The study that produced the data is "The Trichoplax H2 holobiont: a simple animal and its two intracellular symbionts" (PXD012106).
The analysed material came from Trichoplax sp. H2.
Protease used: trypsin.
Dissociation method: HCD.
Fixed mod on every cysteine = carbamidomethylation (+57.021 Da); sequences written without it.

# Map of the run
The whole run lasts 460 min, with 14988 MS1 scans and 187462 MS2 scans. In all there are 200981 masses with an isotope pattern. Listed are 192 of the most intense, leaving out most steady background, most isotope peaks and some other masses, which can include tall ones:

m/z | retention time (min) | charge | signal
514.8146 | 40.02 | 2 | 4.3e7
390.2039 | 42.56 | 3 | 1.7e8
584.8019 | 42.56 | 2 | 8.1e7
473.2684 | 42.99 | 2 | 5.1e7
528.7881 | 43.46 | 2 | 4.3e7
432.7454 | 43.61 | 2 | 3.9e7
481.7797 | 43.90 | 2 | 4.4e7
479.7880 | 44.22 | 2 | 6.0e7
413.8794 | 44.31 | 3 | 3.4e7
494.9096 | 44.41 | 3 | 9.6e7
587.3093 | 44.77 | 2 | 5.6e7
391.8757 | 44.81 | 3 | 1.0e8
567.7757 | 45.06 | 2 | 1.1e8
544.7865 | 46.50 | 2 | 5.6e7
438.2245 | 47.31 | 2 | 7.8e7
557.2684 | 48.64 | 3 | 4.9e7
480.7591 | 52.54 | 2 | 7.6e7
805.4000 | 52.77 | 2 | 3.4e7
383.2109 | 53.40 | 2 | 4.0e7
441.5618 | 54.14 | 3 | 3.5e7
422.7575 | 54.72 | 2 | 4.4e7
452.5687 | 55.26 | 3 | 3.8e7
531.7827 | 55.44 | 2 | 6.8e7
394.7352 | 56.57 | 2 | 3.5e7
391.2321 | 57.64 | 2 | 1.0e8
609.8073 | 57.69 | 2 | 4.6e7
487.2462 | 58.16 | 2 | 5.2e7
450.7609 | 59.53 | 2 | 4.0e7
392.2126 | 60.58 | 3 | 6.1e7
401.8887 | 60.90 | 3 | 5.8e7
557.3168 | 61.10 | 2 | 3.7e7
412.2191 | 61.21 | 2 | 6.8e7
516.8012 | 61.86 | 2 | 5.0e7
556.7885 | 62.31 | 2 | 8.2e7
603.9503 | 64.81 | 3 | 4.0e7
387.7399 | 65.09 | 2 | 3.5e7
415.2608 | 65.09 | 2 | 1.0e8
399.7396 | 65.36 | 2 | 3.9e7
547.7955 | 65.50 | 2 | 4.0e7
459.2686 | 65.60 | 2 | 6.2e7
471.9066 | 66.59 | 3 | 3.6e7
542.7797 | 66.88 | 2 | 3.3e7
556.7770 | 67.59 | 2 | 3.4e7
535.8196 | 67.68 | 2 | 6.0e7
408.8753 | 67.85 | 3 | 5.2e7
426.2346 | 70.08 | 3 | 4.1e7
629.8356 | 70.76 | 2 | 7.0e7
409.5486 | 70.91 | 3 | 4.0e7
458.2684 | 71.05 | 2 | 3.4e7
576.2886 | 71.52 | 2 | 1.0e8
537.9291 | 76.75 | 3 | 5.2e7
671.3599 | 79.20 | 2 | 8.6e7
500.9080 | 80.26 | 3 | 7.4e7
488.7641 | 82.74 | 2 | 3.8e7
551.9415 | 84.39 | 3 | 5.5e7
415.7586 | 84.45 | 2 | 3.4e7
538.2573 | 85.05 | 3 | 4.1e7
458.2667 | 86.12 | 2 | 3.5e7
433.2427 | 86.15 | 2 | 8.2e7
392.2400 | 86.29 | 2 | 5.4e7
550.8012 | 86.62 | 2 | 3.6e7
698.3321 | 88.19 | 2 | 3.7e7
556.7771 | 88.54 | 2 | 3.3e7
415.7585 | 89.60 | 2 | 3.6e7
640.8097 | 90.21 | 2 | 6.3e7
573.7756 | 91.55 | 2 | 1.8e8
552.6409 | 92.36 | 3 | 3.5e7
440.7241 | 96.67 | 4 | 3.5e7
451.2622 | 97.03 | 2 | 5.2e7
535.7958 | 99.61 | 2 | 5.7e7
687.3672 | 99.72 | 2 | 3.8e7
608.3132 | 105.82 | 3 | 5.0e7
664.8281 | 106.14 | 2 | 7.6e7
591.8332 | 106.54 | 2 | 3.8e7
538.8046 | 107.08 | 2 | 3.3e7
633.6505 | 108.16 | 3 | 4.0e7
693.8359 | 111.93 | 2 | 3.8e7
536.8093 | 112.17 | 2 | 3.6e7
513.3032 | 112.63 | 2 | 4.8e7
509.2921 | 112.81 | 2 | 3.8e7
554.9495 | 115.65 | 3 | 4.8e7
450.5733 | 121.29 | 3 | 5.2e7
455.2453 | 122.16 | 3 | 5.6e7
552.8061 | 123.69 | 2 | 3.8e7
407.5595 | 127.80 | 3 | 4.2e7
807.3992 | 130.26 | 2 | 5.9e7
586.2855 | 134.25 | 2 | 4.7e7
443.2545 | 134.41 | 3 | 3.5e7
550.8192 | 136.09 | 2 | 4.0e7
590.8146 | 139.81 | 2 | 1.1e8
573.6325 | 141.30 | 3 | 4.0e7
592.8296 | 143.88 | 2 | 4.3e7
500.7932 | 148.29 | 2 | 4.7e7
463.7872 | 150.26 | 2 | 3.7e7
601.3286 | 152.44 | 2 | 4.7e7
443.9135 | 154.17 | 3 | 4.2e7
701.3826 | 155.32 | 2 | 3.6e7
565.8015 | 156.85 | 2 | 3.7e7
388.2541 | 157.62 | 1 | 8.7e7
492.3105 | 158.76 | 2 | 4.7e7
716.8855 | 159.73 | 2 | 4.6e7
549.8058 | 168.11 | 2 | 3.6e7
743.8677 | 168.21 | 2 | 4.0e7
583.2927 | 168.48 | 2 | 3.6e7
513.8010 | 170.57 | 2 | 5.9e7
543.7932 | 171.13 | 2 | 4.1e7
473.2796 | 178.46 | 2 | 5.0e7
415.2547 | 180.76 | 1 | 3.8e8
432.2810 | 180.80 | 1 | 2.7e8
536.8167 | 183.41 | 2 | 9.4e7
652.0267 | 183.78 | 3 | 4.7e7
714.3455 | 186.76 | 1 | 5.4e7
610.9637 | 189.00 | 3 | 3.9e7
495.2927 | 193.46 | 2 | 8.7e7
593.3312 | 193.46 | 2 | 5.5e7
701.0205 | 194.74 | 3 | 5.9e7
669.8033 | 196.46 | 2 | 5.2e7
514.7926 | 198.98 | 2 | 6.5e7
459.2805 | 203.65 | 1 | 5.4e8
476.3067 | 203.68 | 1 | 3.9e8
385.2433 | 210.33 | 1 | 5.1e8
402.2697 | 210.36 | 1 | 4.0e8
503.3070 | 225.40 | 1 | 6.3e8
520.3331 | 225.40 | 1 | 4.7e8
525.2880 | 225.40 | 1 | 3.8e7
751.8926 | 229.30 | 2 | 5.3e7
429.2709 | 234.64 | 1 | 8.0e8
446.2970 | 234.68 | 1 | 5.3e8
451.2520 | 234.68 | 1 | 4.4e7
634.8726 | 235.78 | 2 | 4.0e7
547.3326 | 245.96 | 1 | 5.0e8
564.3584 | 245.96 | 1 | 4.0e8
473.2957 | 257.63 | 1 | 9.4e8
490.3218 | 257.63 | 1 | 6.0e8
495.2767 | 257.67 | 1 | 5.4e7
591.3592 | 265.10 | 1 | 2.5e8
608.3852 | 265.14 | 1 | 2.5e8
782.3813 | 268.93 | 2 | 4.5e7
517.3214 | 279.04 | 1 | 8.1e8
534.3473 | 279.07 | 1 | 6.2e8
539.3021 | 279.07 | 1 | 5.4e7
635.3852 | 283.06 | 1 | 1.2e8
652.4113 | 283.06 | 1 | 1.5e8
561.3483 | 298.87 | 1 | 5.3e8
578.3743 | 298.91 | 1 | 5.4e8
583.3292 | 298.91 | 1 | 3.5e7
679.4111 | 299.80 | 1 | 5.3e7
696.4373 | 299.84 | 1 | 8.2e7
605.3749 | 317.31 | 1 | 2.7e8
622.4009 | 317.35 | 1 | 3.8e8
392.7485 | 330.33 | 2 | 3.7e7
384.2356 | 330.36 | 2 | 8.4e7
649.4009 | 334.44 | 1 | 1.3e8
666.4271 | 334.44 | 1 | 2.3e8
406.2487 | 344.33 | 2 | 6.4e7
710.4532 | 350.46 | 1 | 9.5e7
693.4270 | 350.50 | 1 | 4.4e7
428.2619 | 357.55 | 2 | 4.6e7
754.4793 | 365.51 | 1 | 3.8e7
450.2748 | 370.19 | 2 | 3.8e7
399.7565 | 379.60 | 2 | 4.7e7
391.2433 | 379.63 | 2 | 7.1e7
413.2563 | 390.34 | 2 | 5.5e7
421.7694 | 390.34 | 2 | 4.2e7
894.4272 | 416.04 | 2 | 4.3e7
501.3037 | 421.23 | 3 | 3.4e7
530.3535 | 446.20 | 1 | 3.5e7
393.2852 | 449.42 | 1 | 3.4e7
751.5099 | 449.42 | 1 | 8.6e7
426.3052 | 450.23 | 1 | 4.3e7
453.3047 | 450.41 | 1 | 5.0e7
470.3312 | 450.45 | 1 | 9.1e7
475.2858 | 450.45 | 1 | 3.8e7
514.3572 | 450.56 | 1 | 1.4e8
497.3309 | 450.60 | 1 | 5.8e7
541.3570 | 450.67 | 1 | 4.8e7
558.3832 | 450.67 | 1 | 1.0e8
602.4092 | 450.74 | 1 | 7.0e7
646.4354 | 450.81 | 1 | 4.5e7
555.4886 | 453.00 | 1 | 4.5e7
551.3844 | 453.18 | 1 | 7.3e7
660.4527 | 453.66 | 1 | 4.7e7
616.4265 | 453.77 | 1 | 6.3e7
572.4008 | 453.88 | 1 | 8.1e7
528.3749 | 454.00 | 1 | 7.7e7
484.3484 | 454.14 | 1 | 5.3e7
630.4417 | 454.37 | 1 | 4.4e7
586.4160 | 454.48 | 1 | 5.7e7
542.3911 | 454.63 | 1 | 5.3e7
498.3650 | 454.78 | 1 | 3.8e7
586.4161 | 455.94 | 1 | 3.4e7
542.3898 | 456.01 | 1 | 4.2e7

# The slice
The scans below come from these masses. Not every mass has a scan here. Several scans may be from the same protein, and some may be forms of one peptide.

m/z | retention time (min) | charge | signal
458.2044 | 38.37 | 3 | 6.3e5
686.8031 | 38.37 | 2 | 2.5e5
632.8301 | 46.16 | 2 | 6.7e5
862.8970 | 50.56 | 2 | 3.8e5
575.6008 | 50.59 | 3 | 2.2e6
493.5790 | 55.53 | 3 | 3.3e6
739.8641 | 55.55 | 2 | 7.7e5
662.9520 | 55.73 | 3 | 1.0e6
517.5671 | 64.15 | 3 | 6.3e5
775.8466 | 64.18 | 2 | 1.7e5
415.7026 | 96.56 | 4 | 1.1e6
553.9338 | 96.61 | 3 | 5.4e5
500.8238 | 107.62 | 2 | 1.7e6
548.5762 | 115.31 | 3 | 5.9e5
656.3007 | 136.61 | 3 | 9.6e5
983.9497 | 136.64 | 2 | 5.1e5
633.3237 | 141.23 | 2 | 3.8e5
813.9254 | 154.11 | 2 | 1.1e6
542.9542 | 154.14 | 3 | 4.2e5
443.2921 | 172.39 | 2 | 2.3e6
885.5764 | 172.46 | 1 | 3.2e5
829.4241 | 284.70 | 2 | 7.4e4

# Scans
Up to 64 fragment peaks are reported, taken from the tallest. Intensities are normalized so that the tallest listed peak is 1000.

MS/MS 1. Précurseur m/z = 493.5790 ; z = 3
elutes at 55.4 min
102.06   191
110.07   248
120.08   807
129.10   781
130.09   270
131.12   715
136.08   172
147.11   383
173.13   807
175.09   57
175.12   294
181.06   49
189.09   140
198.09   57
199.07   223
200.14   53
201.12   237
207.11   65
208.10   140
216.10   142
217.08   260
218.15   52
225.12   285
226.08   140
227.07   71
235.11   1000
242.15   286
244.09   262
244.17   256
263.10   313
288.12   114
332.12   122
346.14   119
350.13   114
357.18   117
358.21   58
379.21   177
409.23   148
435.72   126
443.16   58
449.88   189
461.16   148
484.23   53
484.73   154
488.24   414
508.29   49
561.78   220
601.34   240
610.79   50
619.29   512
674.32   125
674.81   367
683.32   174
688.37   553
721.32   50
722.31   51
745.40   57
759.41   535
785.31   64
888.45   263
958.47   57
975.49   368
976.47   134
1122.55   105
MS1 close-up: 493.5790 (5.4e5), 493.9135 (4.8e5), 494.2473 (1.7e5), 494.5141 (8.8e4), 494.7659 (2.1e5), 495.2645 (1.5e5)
Interpreted peaks: FS internal 235.11; imm(F) 120.08; y1-H2O+ 129.10; y6+ 688.37; y7+ 759.41; y11++ 619.29; y9++ 488.24; y1+ 147.11; y9+ 975.49; y12-NH3++ 674.81; DF internal 263.10; b2+ 242.15; b2-NH3+ 225.12; y1-NH3+ 130.09; y8+ 888.45; QD internal 244.09; SE internal 217.08; y5+ 601.34; SE-H2O internal 199.07; y10++ 561.78; imm(E) 102.06; y12++ 683.32; QD-CO internal 216.10; SE-CO internal 189.09; y8-H2O++ 435.72; y12-H2O++ 674.32; DFS-H2O internal 332.12; b3+ 357.18; SEA internal 288.12; DFS internal 350.13; y10+ 1122.55; FS-CO internal 207.11; y3+ 358.21; y9-NH3+ 958.47; y11-NH3++ 610.79
Top hit: IQDFSEASSRPNK (0.99)
Protein: SH3 domain-containing protein (TRIADDRAFT_55897, B3RW62, Trichoplax adhaerens)

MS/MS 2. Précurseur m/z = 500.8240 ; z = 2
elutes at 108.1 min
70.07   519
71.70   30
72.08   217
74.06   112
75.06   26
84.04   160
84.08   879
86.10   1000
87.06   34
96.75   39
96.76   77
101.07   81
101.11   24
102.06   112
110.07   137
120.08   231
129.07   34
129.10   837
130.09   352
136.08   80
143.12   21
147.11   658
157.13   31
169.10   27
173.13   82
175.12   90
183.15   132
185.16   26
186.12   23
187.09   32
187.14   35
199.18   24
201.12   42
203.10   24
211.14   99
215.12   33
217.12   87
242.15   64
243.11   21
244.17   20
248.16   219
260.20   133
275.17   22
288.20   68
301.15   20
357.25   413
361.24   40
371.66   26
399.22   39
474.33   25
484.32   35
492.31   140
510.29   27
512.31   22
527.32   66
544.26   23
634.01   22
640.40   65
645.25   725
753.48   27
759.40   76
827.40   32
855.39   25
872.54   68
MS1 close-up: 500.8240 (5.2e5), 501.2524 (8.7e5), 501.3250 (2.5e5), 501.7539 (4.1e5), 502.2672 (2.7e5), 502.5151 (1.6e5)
Interpreted peaks: imm(L/I) 86.10; imm(K-NH3) 84.08; y1-H2O+ 129.10; y1+ 147.11; y1-NH3+ 130.09; y2+ 248.16; precursor-NH3++ 492.31; imm(T) 74.06; y8+ 872.54; b5+ 527.32; b6+ 640.40; y3+ 361.24; GDLI internal 399.22; b7+ 753.48; b2-NH3+ 169.10; b5-NH3+ 510.29; y4+ 474.33; a1+ 101.11; b2+ 186.12; b3+ 301.15
Top hit: KGDLIILTK (0.99)
Protein: SH3 domain-containing protein (TRIADDRAFT_55897, B3RW62, Trichoplax adhaerens)

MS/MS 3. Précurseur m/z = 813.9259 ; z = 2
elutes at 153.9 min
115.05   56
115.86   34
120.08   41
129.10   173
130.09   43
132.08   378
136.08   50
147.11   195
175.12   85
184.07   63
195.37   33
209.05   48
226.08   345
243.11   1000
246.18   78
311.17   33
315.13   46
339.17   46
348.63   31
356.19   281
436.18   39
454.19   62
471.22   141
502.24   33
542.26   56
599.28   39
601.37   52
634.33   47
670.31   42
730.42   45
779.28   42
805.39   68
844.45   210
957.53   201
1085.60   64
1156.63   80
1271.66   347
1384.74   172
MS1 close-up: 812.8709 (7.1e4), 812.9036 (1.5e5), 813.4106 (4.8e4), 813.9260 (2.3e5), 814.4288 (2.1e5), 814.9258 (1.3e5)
Interpreted peaks: b2+ 243.11; y11+ 1271.66; b2-NH3+ 226.08; b3+ 356.19; y7+ 844.45; y8+ 957.53; y1+ 147.11; y1-H2O+ 129.10; y12+ 1384.74; b4+ 471.22; y10+ 1156.63; y2+ 246.18; y9+ 1085.60; b4-NH3+ 454.19; b5+ 542.26; y5+ 601.37; b3-NH3+ 339.17; DAQ internal 315.13; y1-NH3+ 130.09; b6+ 670.31
Top hit: NQLDAQLNENQIVK (0.99)
Protein: Prefoldin subunit 6 (TRIADDRAFT_53348, B3RNZ6, Trichoplax adhaerens)

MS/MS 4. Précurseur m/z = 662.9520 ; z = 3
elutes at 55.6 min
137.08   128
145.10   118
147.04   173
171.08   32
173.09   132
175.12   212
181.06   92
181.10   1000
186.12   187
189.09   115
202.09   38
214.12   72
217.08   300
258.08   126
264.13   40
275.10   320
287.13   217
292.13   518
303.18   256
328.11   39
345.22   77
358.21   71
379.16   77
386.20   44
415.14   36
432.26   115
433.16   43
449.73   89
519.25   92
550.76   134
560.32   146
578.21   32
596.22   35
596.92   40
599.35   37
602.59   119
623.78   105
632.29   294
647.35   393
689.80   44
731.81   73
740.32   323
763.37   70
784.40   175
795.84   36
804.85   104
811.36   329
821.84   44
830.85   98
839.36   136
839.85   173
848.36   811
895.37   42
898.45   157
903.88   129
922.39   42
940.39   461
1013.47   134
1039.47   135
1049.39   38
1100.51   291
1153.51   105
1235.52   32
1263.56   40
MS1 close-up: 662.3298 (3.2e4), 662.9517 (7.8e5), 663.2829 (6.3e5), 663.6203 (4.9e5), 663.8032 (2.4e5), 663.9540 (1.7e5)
Interpreted peaks: y15++ 848.36; b2+ 292.13; y6+ 647.35; y13++ 740.32; b2-NH3+ 275.10; SE internal 217.08; y11++ 632.29; y10+ 1100.51; y1+ 175.12; y7+ 784.40; y15-NH3++ 839.85; y8+ 898.45; y5+ 560.32; y15-H2O++ 839.36; y10++ 550.76; y9+ 1013.47; y16-NH3++ 903.88; y4+ 432.26; SE-CO internal 189.09; y11-NH3++ 623.78; y14++ 804.85; y8++ 449.73; y3+ 345.22; b3+ 379.16; y13-NH3++ 731.81; y12++ 689.80; SETD internal 433.16; y11+ 1263.56; a2+ 264.13; y14-H2O++ 795.84
Top hit: YQSETDYSDNHSQSGIR (0.99)
Protein: SH3 domain-containing protein (TRIADDRAFT_55897, B3RW62, Trichoplax adhaerens)
Likely also present: TANVEYETDQR, charge 2, m/z 663.30; its peaks: b2+ 173.09; b3+ 287.13; y2+ 303.18; b4+ 386.20; y4+ 519.25; y6+ 811.36; y7+ 940.39; y8+ 1039.47; y9+ 1153.51

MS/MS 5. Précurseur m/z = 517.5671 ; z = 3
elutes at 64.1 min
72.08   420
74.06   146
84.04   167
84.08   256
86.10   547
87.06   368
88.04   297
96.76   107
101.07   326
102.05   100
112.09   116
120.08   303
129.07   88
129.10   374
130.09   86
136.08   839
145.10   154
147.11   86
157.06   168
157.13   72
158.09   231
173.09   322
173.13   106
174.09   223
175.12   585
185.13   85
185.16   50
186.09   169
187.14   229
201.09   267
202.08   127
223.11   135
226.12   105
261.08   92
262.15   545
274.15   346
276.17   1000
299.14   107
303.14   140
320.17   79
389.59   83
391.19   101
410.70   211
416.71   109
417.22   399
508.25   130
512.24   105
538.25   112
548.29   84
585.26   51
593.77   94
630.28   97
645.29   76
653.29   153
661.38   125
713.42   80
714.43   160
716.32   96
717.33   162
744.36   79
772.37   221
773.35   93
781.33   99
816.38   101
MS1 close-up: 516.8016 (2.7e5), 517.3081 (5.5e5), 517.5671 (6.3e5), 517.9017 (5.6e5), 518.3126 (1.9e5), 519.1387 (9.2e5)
Interpreted peaks: y2+ 276.17; imm(Y) 136.08; y1+ 175.12; a1+ 87.06; imm(Q) 101.07; imm(F) 120.08; imm(D) 88.04; y1-NH3+ 158.09; a2+ 174.09; imm(Q-NH3) 84.04; y5+ 653.29; imm(T) 74.06; b2+ 202.08; imm(R-NH3) 112.09; y4+ 538.25; y8++ 512.24; y3+ 391.19; y6+ 781.33; y9++ 593.77; y9-NH3++ 585.26
Top hit: NSYYNKQDFDTR (0.99)
Protein: SH3 domain-containing protein (TRIADDRAFT_55897, B3RW62, Trichoplax adhaerens)

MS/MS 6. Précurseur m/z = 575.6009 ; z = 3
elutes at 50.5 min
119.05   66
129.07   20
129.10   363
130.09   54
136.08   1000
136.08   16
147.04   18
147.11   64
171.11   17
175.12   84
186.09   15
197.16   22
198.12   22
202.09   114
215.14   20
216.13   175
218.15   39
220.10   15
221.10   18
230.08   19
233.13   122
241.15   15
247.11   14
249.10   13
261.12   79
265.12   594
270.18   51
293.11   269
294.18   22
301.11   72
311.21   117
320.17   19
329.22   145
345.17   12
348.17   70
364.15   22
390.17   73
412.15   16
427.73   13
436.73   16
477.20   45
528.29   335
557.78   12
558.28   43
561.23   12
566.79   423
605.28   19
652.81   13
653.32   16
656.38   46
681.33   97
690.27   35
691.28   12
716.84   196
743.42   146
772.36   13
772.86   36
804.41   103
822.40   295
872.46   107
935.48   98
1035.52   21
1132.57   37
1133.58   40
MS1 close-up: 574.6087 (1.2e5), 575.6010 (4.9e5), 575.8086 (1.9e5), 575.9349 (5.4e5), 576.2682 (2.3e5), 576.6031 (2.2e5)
Interpreted peaks: imm(Y) 136.08; a2+ 265.12; y9++ 566.79; y4+ 528.29; b2+ 293.11; y13++ 716.84; SK internal 216.13; y6+ 743.42; PY-CO internal 233.13; y7+ 872.46; y12++ 681.33; y1+ 175.12; PY internal 261.12; PYE internal 390.17; AGGD internal 301.11; y5+ 656.38; PYES internal 477.20; y9+ isotope 1133.58; y9+ 1132.57; b7+ 690.27; b3+ 364.15; SK-H2O internal 198.12; y8+ 1035.52; AG internal 129.07; GGD internal 230.08; y11++ isotope 653.32; y7++ 436.73; AGG internal 186.09; y14-H2O++ 772.36; y7-H2O++ 427.73; y11++ 652.81; ESK internal 345.17; y9-H2O++ 557.78
Top hit: YEAGGDPYESKPQQR (0.99)
Protein: SH3 domain-containing protein (TRIADDRAFT_55897, B3RW62, Trichoplax adhaerens)

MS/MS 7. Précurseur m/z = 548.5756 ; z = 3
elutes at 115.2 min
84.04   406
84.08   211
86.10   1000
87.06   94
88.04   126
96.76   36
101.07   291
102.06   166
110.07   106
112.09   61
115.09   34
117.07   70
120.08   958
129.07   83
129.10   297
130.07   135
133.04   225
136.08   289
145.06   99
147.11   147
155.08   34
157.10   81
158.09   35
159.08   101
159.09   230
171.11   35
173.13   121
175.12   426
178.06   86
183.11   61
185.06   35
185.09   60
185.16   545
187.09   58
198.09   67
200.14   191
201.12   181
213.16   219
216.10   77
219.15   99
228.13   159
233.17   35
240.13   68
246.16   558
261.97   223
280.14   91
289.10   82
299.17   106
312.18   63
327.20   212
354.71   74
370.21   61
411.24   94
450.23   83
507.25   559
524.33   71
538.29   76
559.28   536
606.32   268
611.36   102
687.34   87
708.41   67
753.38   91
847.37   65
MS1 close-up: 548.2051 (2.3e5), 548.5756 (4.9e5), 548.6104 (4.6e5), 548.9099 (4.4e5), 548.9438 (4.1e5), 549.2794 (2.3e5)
Interpreted peaks: imm(F) 120.08; y5+ 507.25; y1+ 175.12; imm(E-H2O) 84.04; y6+ 606.32; imm(W) 159.09; imm(C(cam)) 133.04; imm(K-NH3) 84.08; a1+ 102.06; imm(D) 88.04; y4+ 450.23; b2-H2O+ 240.13; imm(R-NH3) 112.09; y1-NH3+ 158.09
Top hit: EKCDDGWFVGSSTR (0.90)
Protein: SH3 domain-containing protein (TRIADDRAFT_55897, B3RW62, Trichoplax adhaerens)
Likely also present: VINIAASQCQPTDAR, charge 3, m/z 548.61; its peaks: b2+ 213.16; y2+ 246.16; b3+ 327.20; y5+ 559.28; y6+ 687.34; y7+ 847.37

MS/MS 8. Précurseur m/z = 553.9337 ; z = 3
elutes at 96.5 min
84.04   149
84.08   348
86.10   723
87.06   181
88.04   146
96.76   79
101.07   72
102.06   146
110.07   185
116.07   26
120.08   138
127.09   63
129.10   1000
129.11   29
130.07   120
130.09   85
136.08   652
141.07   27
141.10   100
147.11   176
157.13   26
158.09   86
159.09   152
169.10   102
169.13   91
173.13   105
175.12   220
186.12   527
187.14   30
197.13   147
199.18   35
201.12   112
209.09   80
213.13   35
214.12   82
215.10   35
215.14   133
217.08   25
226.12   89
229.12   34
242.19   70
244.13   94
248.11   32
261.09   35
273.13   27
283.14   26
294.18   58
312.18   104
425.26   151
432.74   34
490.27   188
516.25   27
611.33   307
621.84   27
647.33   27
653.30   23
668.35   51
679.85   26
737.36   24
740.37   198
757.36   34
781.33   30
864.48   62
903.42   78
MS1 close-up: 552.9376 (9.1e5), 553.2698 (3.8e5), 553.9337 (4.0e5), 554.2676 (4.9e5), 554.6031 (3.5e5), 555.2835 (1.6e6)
Interpreted peaks: imm(L/I) 86.10; imm(Y) 136.08; a2+ 186.12; imm(K-NH3) 84.08; y5+ 611.33; y1+ 175.12; y6+ 740.37; imm(H) 110.07; a1+ 87.06; imm(W) 159.09; y3+ 425.26; imm(E-H2O) 84.04; imm(E) 102.06; imm(D) 88.04; y2+ 312.18; DK internal 244.13; y1-NH3+ 158.09; b2+ 214.12; y7+ 903.42; y3++ 213.13; VD internal 215.10; b6+ 757.36; imm(R) 129.11
Top hit: NVDKNWYEGELHR (0.99)
Protein: SH3 domain-containing protein (TRIADDRAFT_55897, B3RW62, Trichoplax adhaerens)

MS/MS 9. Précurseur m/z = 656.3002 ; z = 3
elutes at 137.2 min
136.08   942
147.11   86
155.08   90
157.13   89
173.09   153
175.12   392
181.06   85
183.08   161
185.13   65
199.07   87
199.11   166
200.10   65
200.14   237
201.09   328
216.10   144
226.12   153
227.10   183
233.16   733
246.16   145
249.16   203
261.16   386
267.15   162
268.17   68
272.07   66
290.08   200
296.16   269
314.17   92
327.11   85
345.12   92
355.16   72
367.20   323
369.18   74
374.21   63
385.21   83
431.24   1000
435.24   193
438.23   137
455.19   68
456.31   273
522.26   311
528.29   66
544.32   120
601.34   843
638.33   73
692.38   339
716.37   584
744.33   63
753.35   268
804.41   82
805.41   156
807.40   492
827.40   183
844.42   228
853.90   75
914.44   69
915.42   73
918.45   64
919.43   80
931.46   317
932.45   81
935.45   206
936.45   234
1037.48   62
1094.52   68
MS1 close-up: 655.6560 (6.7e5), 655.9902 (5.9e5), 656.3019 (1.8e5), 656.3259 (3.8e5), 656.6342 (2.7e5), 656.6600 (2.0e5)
Interpreted peaks: y4+ 431.24; imm(Y) 136.08; y6+ 601.34; y7+ 716.37; y1+ 175.12; b2+ 201.09; b4-H2O+ 367.20; y9+ 931.46; b3-H2O+ 296.16; y8+ 844.42; CE internal 290.08; y8-NH3+ 827.40; b2-H2O+ 183.08; a2+ 173.09; y2+ 246.16; SQ internal 216.10; b5-H2O+ 438.23; y5+ 544.32; b3+ 314.17; AL-CO internal 157.13; b4+ 385.21; y17++ 919.43; y9-NH3+ 914.44; y10+ 1094.52; CE-H2O internal 272.07; AL internal 185.13; AQ internal 200.10; b7+ 744.33; y3+ 374.21
Top hit: EALAAQCEYSQDGLGQAR (0.99)
Protein: SH3 domain-containing protein (TRIADDRAFT_55897, B3RW62, Trichoplax adhaerens)

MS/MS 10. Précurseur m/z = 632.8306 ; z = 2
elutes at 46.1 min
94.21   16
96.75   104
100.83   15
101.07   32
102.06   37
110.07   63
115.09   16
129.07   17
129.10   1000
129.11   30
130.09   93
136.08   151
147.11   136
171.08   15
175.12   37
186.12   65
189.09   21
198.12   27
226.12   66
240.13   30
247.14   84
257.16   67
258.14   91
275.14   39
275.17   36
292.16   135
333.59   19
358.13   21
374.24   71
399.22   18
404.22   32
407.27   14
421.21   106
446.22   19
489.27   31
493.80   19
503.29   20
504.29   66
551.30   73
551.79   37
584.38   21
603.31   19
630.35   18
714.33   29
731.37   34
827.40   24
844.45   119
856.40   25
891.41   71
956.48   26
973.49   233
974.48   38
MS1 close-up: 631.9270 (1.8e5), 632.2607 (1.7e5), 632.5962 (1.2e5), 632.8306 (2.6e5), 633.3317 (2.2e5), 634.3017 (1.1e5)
Interpreted peaks: y1-H2O+ 129.10; y8+ 973.49; imm(Y) 136.08; y1+ 147.11; b2+ 292.16; y7+ 844.45; b3+ 421.21; y1-NH3+ 130.09; y2-NH3+ 258.14; y9++ 551.30; y3+ 374.24; b7+ 891.41; y2-H2O+ 257.16; b2-NH3+ 275.14; imm(E) 102.06; y2+ 275.17; y6+ 731.37; imm(Q) 101.07; y4+ 489.27; y6-NH3+ 714.33; y8-NH3+ 956.48; QND internal 358.13; b7++ 446.22; y5+ 603.31
Top hit: YKELQNDVQK (0.99)
Protein: Prefoldin subunit 6 (TRIADDRAFT_53348, B3RNZ6, Trichoplax adhaerens)

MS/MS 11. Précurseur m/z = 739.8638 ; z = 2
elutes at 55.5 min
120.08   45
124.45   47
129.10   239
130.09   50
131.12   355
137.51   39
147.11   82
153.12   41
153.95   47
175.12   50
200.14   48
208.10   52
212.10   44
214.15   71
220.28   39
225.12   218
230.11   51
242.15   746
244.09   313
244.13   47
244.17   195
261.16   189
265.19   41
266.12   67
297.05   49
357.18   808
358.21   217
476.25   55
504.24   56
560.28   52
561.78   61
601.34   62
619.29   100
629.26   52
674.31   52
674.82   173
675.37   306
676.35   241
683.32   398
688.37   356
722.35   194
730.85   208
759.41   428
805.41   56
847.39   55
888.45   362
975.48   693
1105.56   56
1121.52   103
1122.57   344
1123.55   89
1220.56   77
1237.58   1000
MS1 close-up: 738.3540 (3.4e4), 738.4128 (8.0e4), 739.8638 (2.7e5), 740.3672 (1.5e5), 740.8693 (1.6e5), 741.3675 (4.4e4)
The same neutral mass as scan 1, in a different charge state and at about the same time. Shared peaks include scan 1's y5+, y6+, y7+, y8+, y9+, y10++, y11++ and y12++.
Interpreted peaks: y11+ 1237.58; b3+ 357.18; b2+ 242.15; y9+ 975.48; y7+ 759.41; y12++ 683.32; y8+ 888.45; y6+ 688.37; QD internal 244.09; y1-H2O+ 129.10; b2-NH3+ 225.12; y3+ 358.21; precursor-H2O++ 730.85; y2+ 261.16; b10+ 1121.52; y11++ 619.29; y1+ 147.11; y11-NH3+ 1220.56; a2+ 214.15; y5+ 601.34; y10++ 561.78; b4+ 504.24; y12-H2O++ 674.31; y1-NH3+ 130.09; y2-NH3+ 244.13; imm(F) 120.08; PN internal 212.10
Top hit: IQDFSEASSRPNK (0.99)
Protein: SH3 domain-containing protein (TRIADDRAFT_55897, B3RW62, Trichoplax adhaerens)

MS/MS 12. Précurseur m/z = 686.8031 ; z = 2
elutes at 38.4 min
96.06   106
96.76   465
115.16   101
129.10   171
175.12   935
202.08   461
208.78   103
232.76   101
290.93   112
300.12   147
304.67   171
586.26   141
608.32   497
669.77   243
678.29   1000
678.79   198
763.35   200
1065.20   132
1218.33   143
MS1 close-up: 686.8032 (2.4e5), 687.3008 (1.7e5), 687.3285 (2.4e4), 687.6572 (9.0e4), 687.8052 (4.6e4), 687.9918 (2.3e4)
Interpreted peaks: precursor-NH3++ 678.29; y1+ 175.12; y4+ 608.32; b2+ 202.08; y6-NH3+ 763.35; y9++ 586.26
Top hit: NSNNYGDYNRR (0.85)
Protein: SH3 domain-containing protein (TRIADDRAFT_55897, B3RW62, Trichoplax adhaerens)

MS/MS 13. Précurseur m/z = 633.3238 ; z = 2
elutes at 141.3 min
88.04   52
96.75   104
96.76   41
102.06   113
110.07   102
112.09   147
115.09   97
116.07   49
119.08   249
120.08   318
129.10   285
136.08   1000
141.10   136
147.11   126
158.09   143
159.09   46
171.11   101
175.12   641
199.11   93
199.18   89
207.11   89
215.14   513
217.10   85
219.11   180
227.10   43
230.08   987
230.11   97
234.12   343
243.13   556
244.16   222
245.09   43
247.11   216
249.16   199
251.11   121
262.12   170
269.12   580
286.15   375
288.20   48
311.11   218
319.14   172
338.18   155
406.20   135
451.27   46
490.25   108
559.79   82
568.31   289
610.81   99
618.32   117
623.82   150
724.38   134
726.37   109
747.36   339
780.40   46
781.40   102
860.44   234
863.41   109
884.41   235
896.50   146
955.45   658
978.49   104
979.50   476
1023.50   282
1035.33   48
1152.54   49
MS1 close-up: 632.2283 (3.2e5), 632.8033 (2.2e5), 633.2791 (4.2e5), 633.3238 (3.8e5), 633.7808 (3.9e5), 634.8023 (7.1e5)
Interpreted peaks: imm(Y) 136.08; y1+ 175.12; b2+ 243.13; a2+ 215.14; y6+ 747.36; y8+ 1023.50; y7+ 860.44; imm(R-NH3) 112.09; y1-NH3+ 158.09; b3+ 406.20; y5+ 618.32; imm(E) 102.06; y9+ 1152.54
Top hit: IEYIENEISR (0.98)
Protein: Prefoldin subunit 6 (TRIADDRAFT_53348, B3RNZ6, Trichoplax adhaerens)

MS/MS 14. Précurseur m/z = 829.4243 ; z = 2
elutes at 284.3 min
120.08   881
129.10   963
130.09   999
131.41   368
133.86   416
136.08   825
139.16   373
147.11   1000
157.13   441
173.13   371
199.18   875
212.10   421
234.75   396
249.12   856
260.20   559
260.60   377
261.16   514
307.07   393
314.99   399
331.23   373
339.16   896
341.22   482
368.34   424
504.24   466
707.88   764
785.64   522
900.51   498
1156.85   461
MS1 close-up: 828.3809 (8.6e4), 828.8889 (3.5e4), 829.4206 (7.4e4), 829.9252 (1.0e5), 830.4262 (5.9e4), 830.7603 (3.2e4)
Interpreted peaks: none made
Top hit: unassigned

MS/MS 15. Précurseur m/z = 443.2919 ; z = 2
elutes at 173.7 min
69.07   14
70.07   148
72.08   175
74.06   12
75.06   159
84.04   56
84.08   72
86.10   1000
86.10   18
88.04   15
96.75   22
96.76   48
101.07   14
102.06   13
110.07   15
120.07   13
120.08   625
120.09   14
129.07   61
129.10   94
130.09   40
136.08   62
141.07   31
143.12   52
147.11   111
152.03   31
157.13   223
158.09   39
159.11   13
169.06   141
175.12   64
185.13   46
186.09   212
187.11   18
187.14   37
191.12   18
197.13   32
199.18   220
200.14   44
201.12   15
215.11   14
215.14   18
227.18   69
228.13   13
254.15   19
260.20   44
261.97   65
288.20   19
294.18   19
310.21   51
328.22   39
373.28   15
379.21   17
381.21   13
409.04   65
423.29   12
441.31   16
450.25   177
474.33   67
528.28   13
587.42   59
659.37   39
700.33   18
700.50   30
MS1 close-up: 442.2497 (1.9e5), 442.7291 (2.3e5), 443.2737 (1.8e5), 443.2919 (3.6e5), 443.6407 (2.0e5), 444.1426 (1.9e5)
Interpreted peaks: imm(L/I) 86.10; b2+ 186.09; b2-NH3+ 169.06; y1+ 147.11; y1-H2O+ 129.10; imm(K-NH3) 84.08; y4+ 474.33; y5+ 587.42; imm(Q-NH3) 84.04; IIT-H2O internal 310.21; y2+ 260.20; y1-NH3+ 130.09; a2+ 158.09; IIT internal 328.22; y6+ 700.50; IITL internal 441.31; y3+ 373.28; imm(Q) 101.07; imm(T) 74.06
Top hit: GQIITLLK (0.99)
Protein: SH3 domain-containing protein (TRIADDRAFT_55897, B3RW62, Trichoplax adhaerens)

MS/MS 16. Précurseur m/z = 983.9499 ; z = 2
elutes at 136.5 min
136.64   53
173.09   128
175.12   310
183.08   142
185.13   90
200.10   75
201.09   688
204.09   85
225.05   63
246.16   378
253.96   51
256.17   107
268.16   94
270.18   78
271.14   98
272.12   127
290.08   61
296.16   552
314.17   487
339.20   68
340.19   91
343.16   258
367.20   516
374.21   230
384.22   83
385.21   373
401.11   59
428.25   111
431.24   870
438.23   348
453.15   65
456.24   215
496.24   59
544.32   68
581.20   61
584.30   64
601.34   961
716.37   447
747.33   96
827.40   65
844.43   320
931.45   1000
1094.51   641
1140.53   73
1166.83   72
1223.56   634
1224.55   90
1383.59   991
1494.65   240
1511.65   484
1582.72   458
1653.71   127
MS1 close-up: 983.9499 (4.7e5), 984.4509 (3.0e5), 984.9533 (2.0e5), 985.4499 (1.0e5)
Same neutral mass as scan 9, in a different charge state. The peaks in common include that scan's y3+, y4+, y5+, y6+, y7+, y8+, y9+ and y10+.
Interpreted peaks: y9+ 931.45; y12+ 1383.59; y6+ 601.34; y4+ 431.24; b2+ 201.09; y10+ 1094.51; y11+ 1223.56; b3-H2O+ 296.16; b4-H2O+ 367.20; b3+ 314.17; y13+ 1511.65; y7+ 716.37; y2+ 246.16; b4+ 385.21; b5-H2O+ 438.23; y8+ 844.43; y1+ 175.12; DGLG internal 343.16; y3+ 374.21; b5+ 456.24; b2-H2O+ 183.08; a2+ 173.09; y15+ 1653.71; a5+ 428.25; ALA internal 256.17; AAQ internal 271.14; AL internal 185.13; LAAQ internal 384.22; AQ internal 200.10; y5+ 544.32; CEY internal 453.15; y8-NH3+ 827.40; b6+ 584.30; QCEY internal 581.20; CE internal 290.08
Top hit: EALAAQCEYSQDGLGQAR (0.99)
Protein: SH3 domain-containing protein (TRIADDRAFT_55897, B3RW62, Trichoplax adhaerens)

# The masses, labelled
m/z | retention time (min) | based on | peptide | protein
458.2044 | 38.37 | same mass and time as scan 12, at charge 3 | NSNNYGDYNRR | SH3 domain-containing protein (B3RW62)
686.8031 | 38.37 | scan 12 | NSNNYGDYNRR | SH3 domain-containing protein (B3RW62)
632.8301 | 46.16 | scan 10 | YKELQNDVQK | Prefoldin subunit 6 (B3RNZ6)
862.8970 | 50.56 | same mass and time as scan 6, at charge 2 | YEAGGDPYESKPQQR | SH3 domain-containing protein (B3RW62)
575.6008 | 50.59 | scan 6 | YEAGGDPYESKPQQR | SH3 domain-containing protein (B3RW62)
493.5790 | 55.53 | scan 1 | IQDFSEASSRPNK | SH3 domain-containing protein (B3RW62)
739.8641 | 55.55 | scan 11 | IQDFSEASSRPNK | SH3 domain-containing protein (B3RW62)
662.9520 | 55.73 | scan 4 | YQSETDYSDNHSQSGIR | SH3 domain-containing protein (B3RW62)
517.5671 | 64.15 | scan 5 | NSYYNKQDFDTR | SH3 domain-containing protein (B3RW62)
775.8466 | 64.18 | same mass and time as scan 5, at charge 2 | NSYYNKQDFDTR | SH3 domain-containing protein (B3RW62)
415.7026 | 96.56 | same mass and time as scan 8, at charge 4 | NVDKNWYEGELHR | SH3 domain-containing protein (B3RW62)
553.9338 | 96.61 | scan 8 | NVDKNWYEGELHR | SH3 domain-containing protein (B3RW62)
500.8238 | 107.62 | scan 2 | KGDLIILTK | SH3 domain-containing protein (B3RW62)
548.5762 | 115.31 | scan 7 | EKCDDGWFVGSSTR | SH3 domain-containing protein (B3RW62)
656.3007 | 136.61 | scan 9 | EALAAQCEYSQDGLGQAR | SH3 domain-containing protein (B3RW62)
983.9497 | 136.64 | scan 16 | EALAAQCEYSQDGLGQAR | SH3 domain-containing protein (B3RW62)
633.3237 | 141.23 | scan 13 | IEYIENEISR | Prefoldin subunit 6 (B3RNZ6)
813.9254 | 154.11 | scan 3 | NQLDAQLNENQIVK | Prefoldin subunit 6 (B3RNZ6)
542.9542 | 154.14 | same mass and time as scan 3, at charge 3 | NQLDAQLNENQIVK | Prefoldin subunit 6 (B3RNZ6)
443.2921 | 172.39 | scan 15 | GQIITLLK | SH3 domain-containing protein (B3RW62)
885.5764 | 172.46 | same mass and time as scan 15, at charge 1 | GQIITLLK | SH3 domain-containing protein (B3RW62)
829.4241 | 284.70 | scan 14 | no label | -

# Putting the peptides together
- Scans 1, 2, 4, 5, 6, 7, 8, 9, 11, 12, 15 and 16: 10 peptides of SH3 domain-containing protein (TRIADDRAFT_55897, B3RW62, Trichoplax adhaerens). These scans cover residues 811-832, 850-867, 883-890, 933-945, 1010-1021, 1052-1066, 1075-1085, 1089-1105 and 1167-1180 of its 1204 residues.
- Scans 3, 10 and 13: 3 peptides of Prefoldin subunit 6 (TRIADDRAFT_53348, B3RNZ6, Trichoplax adhaerens). These scans cover residues 23-32, 38-51 and 87-96 of its 133 residues.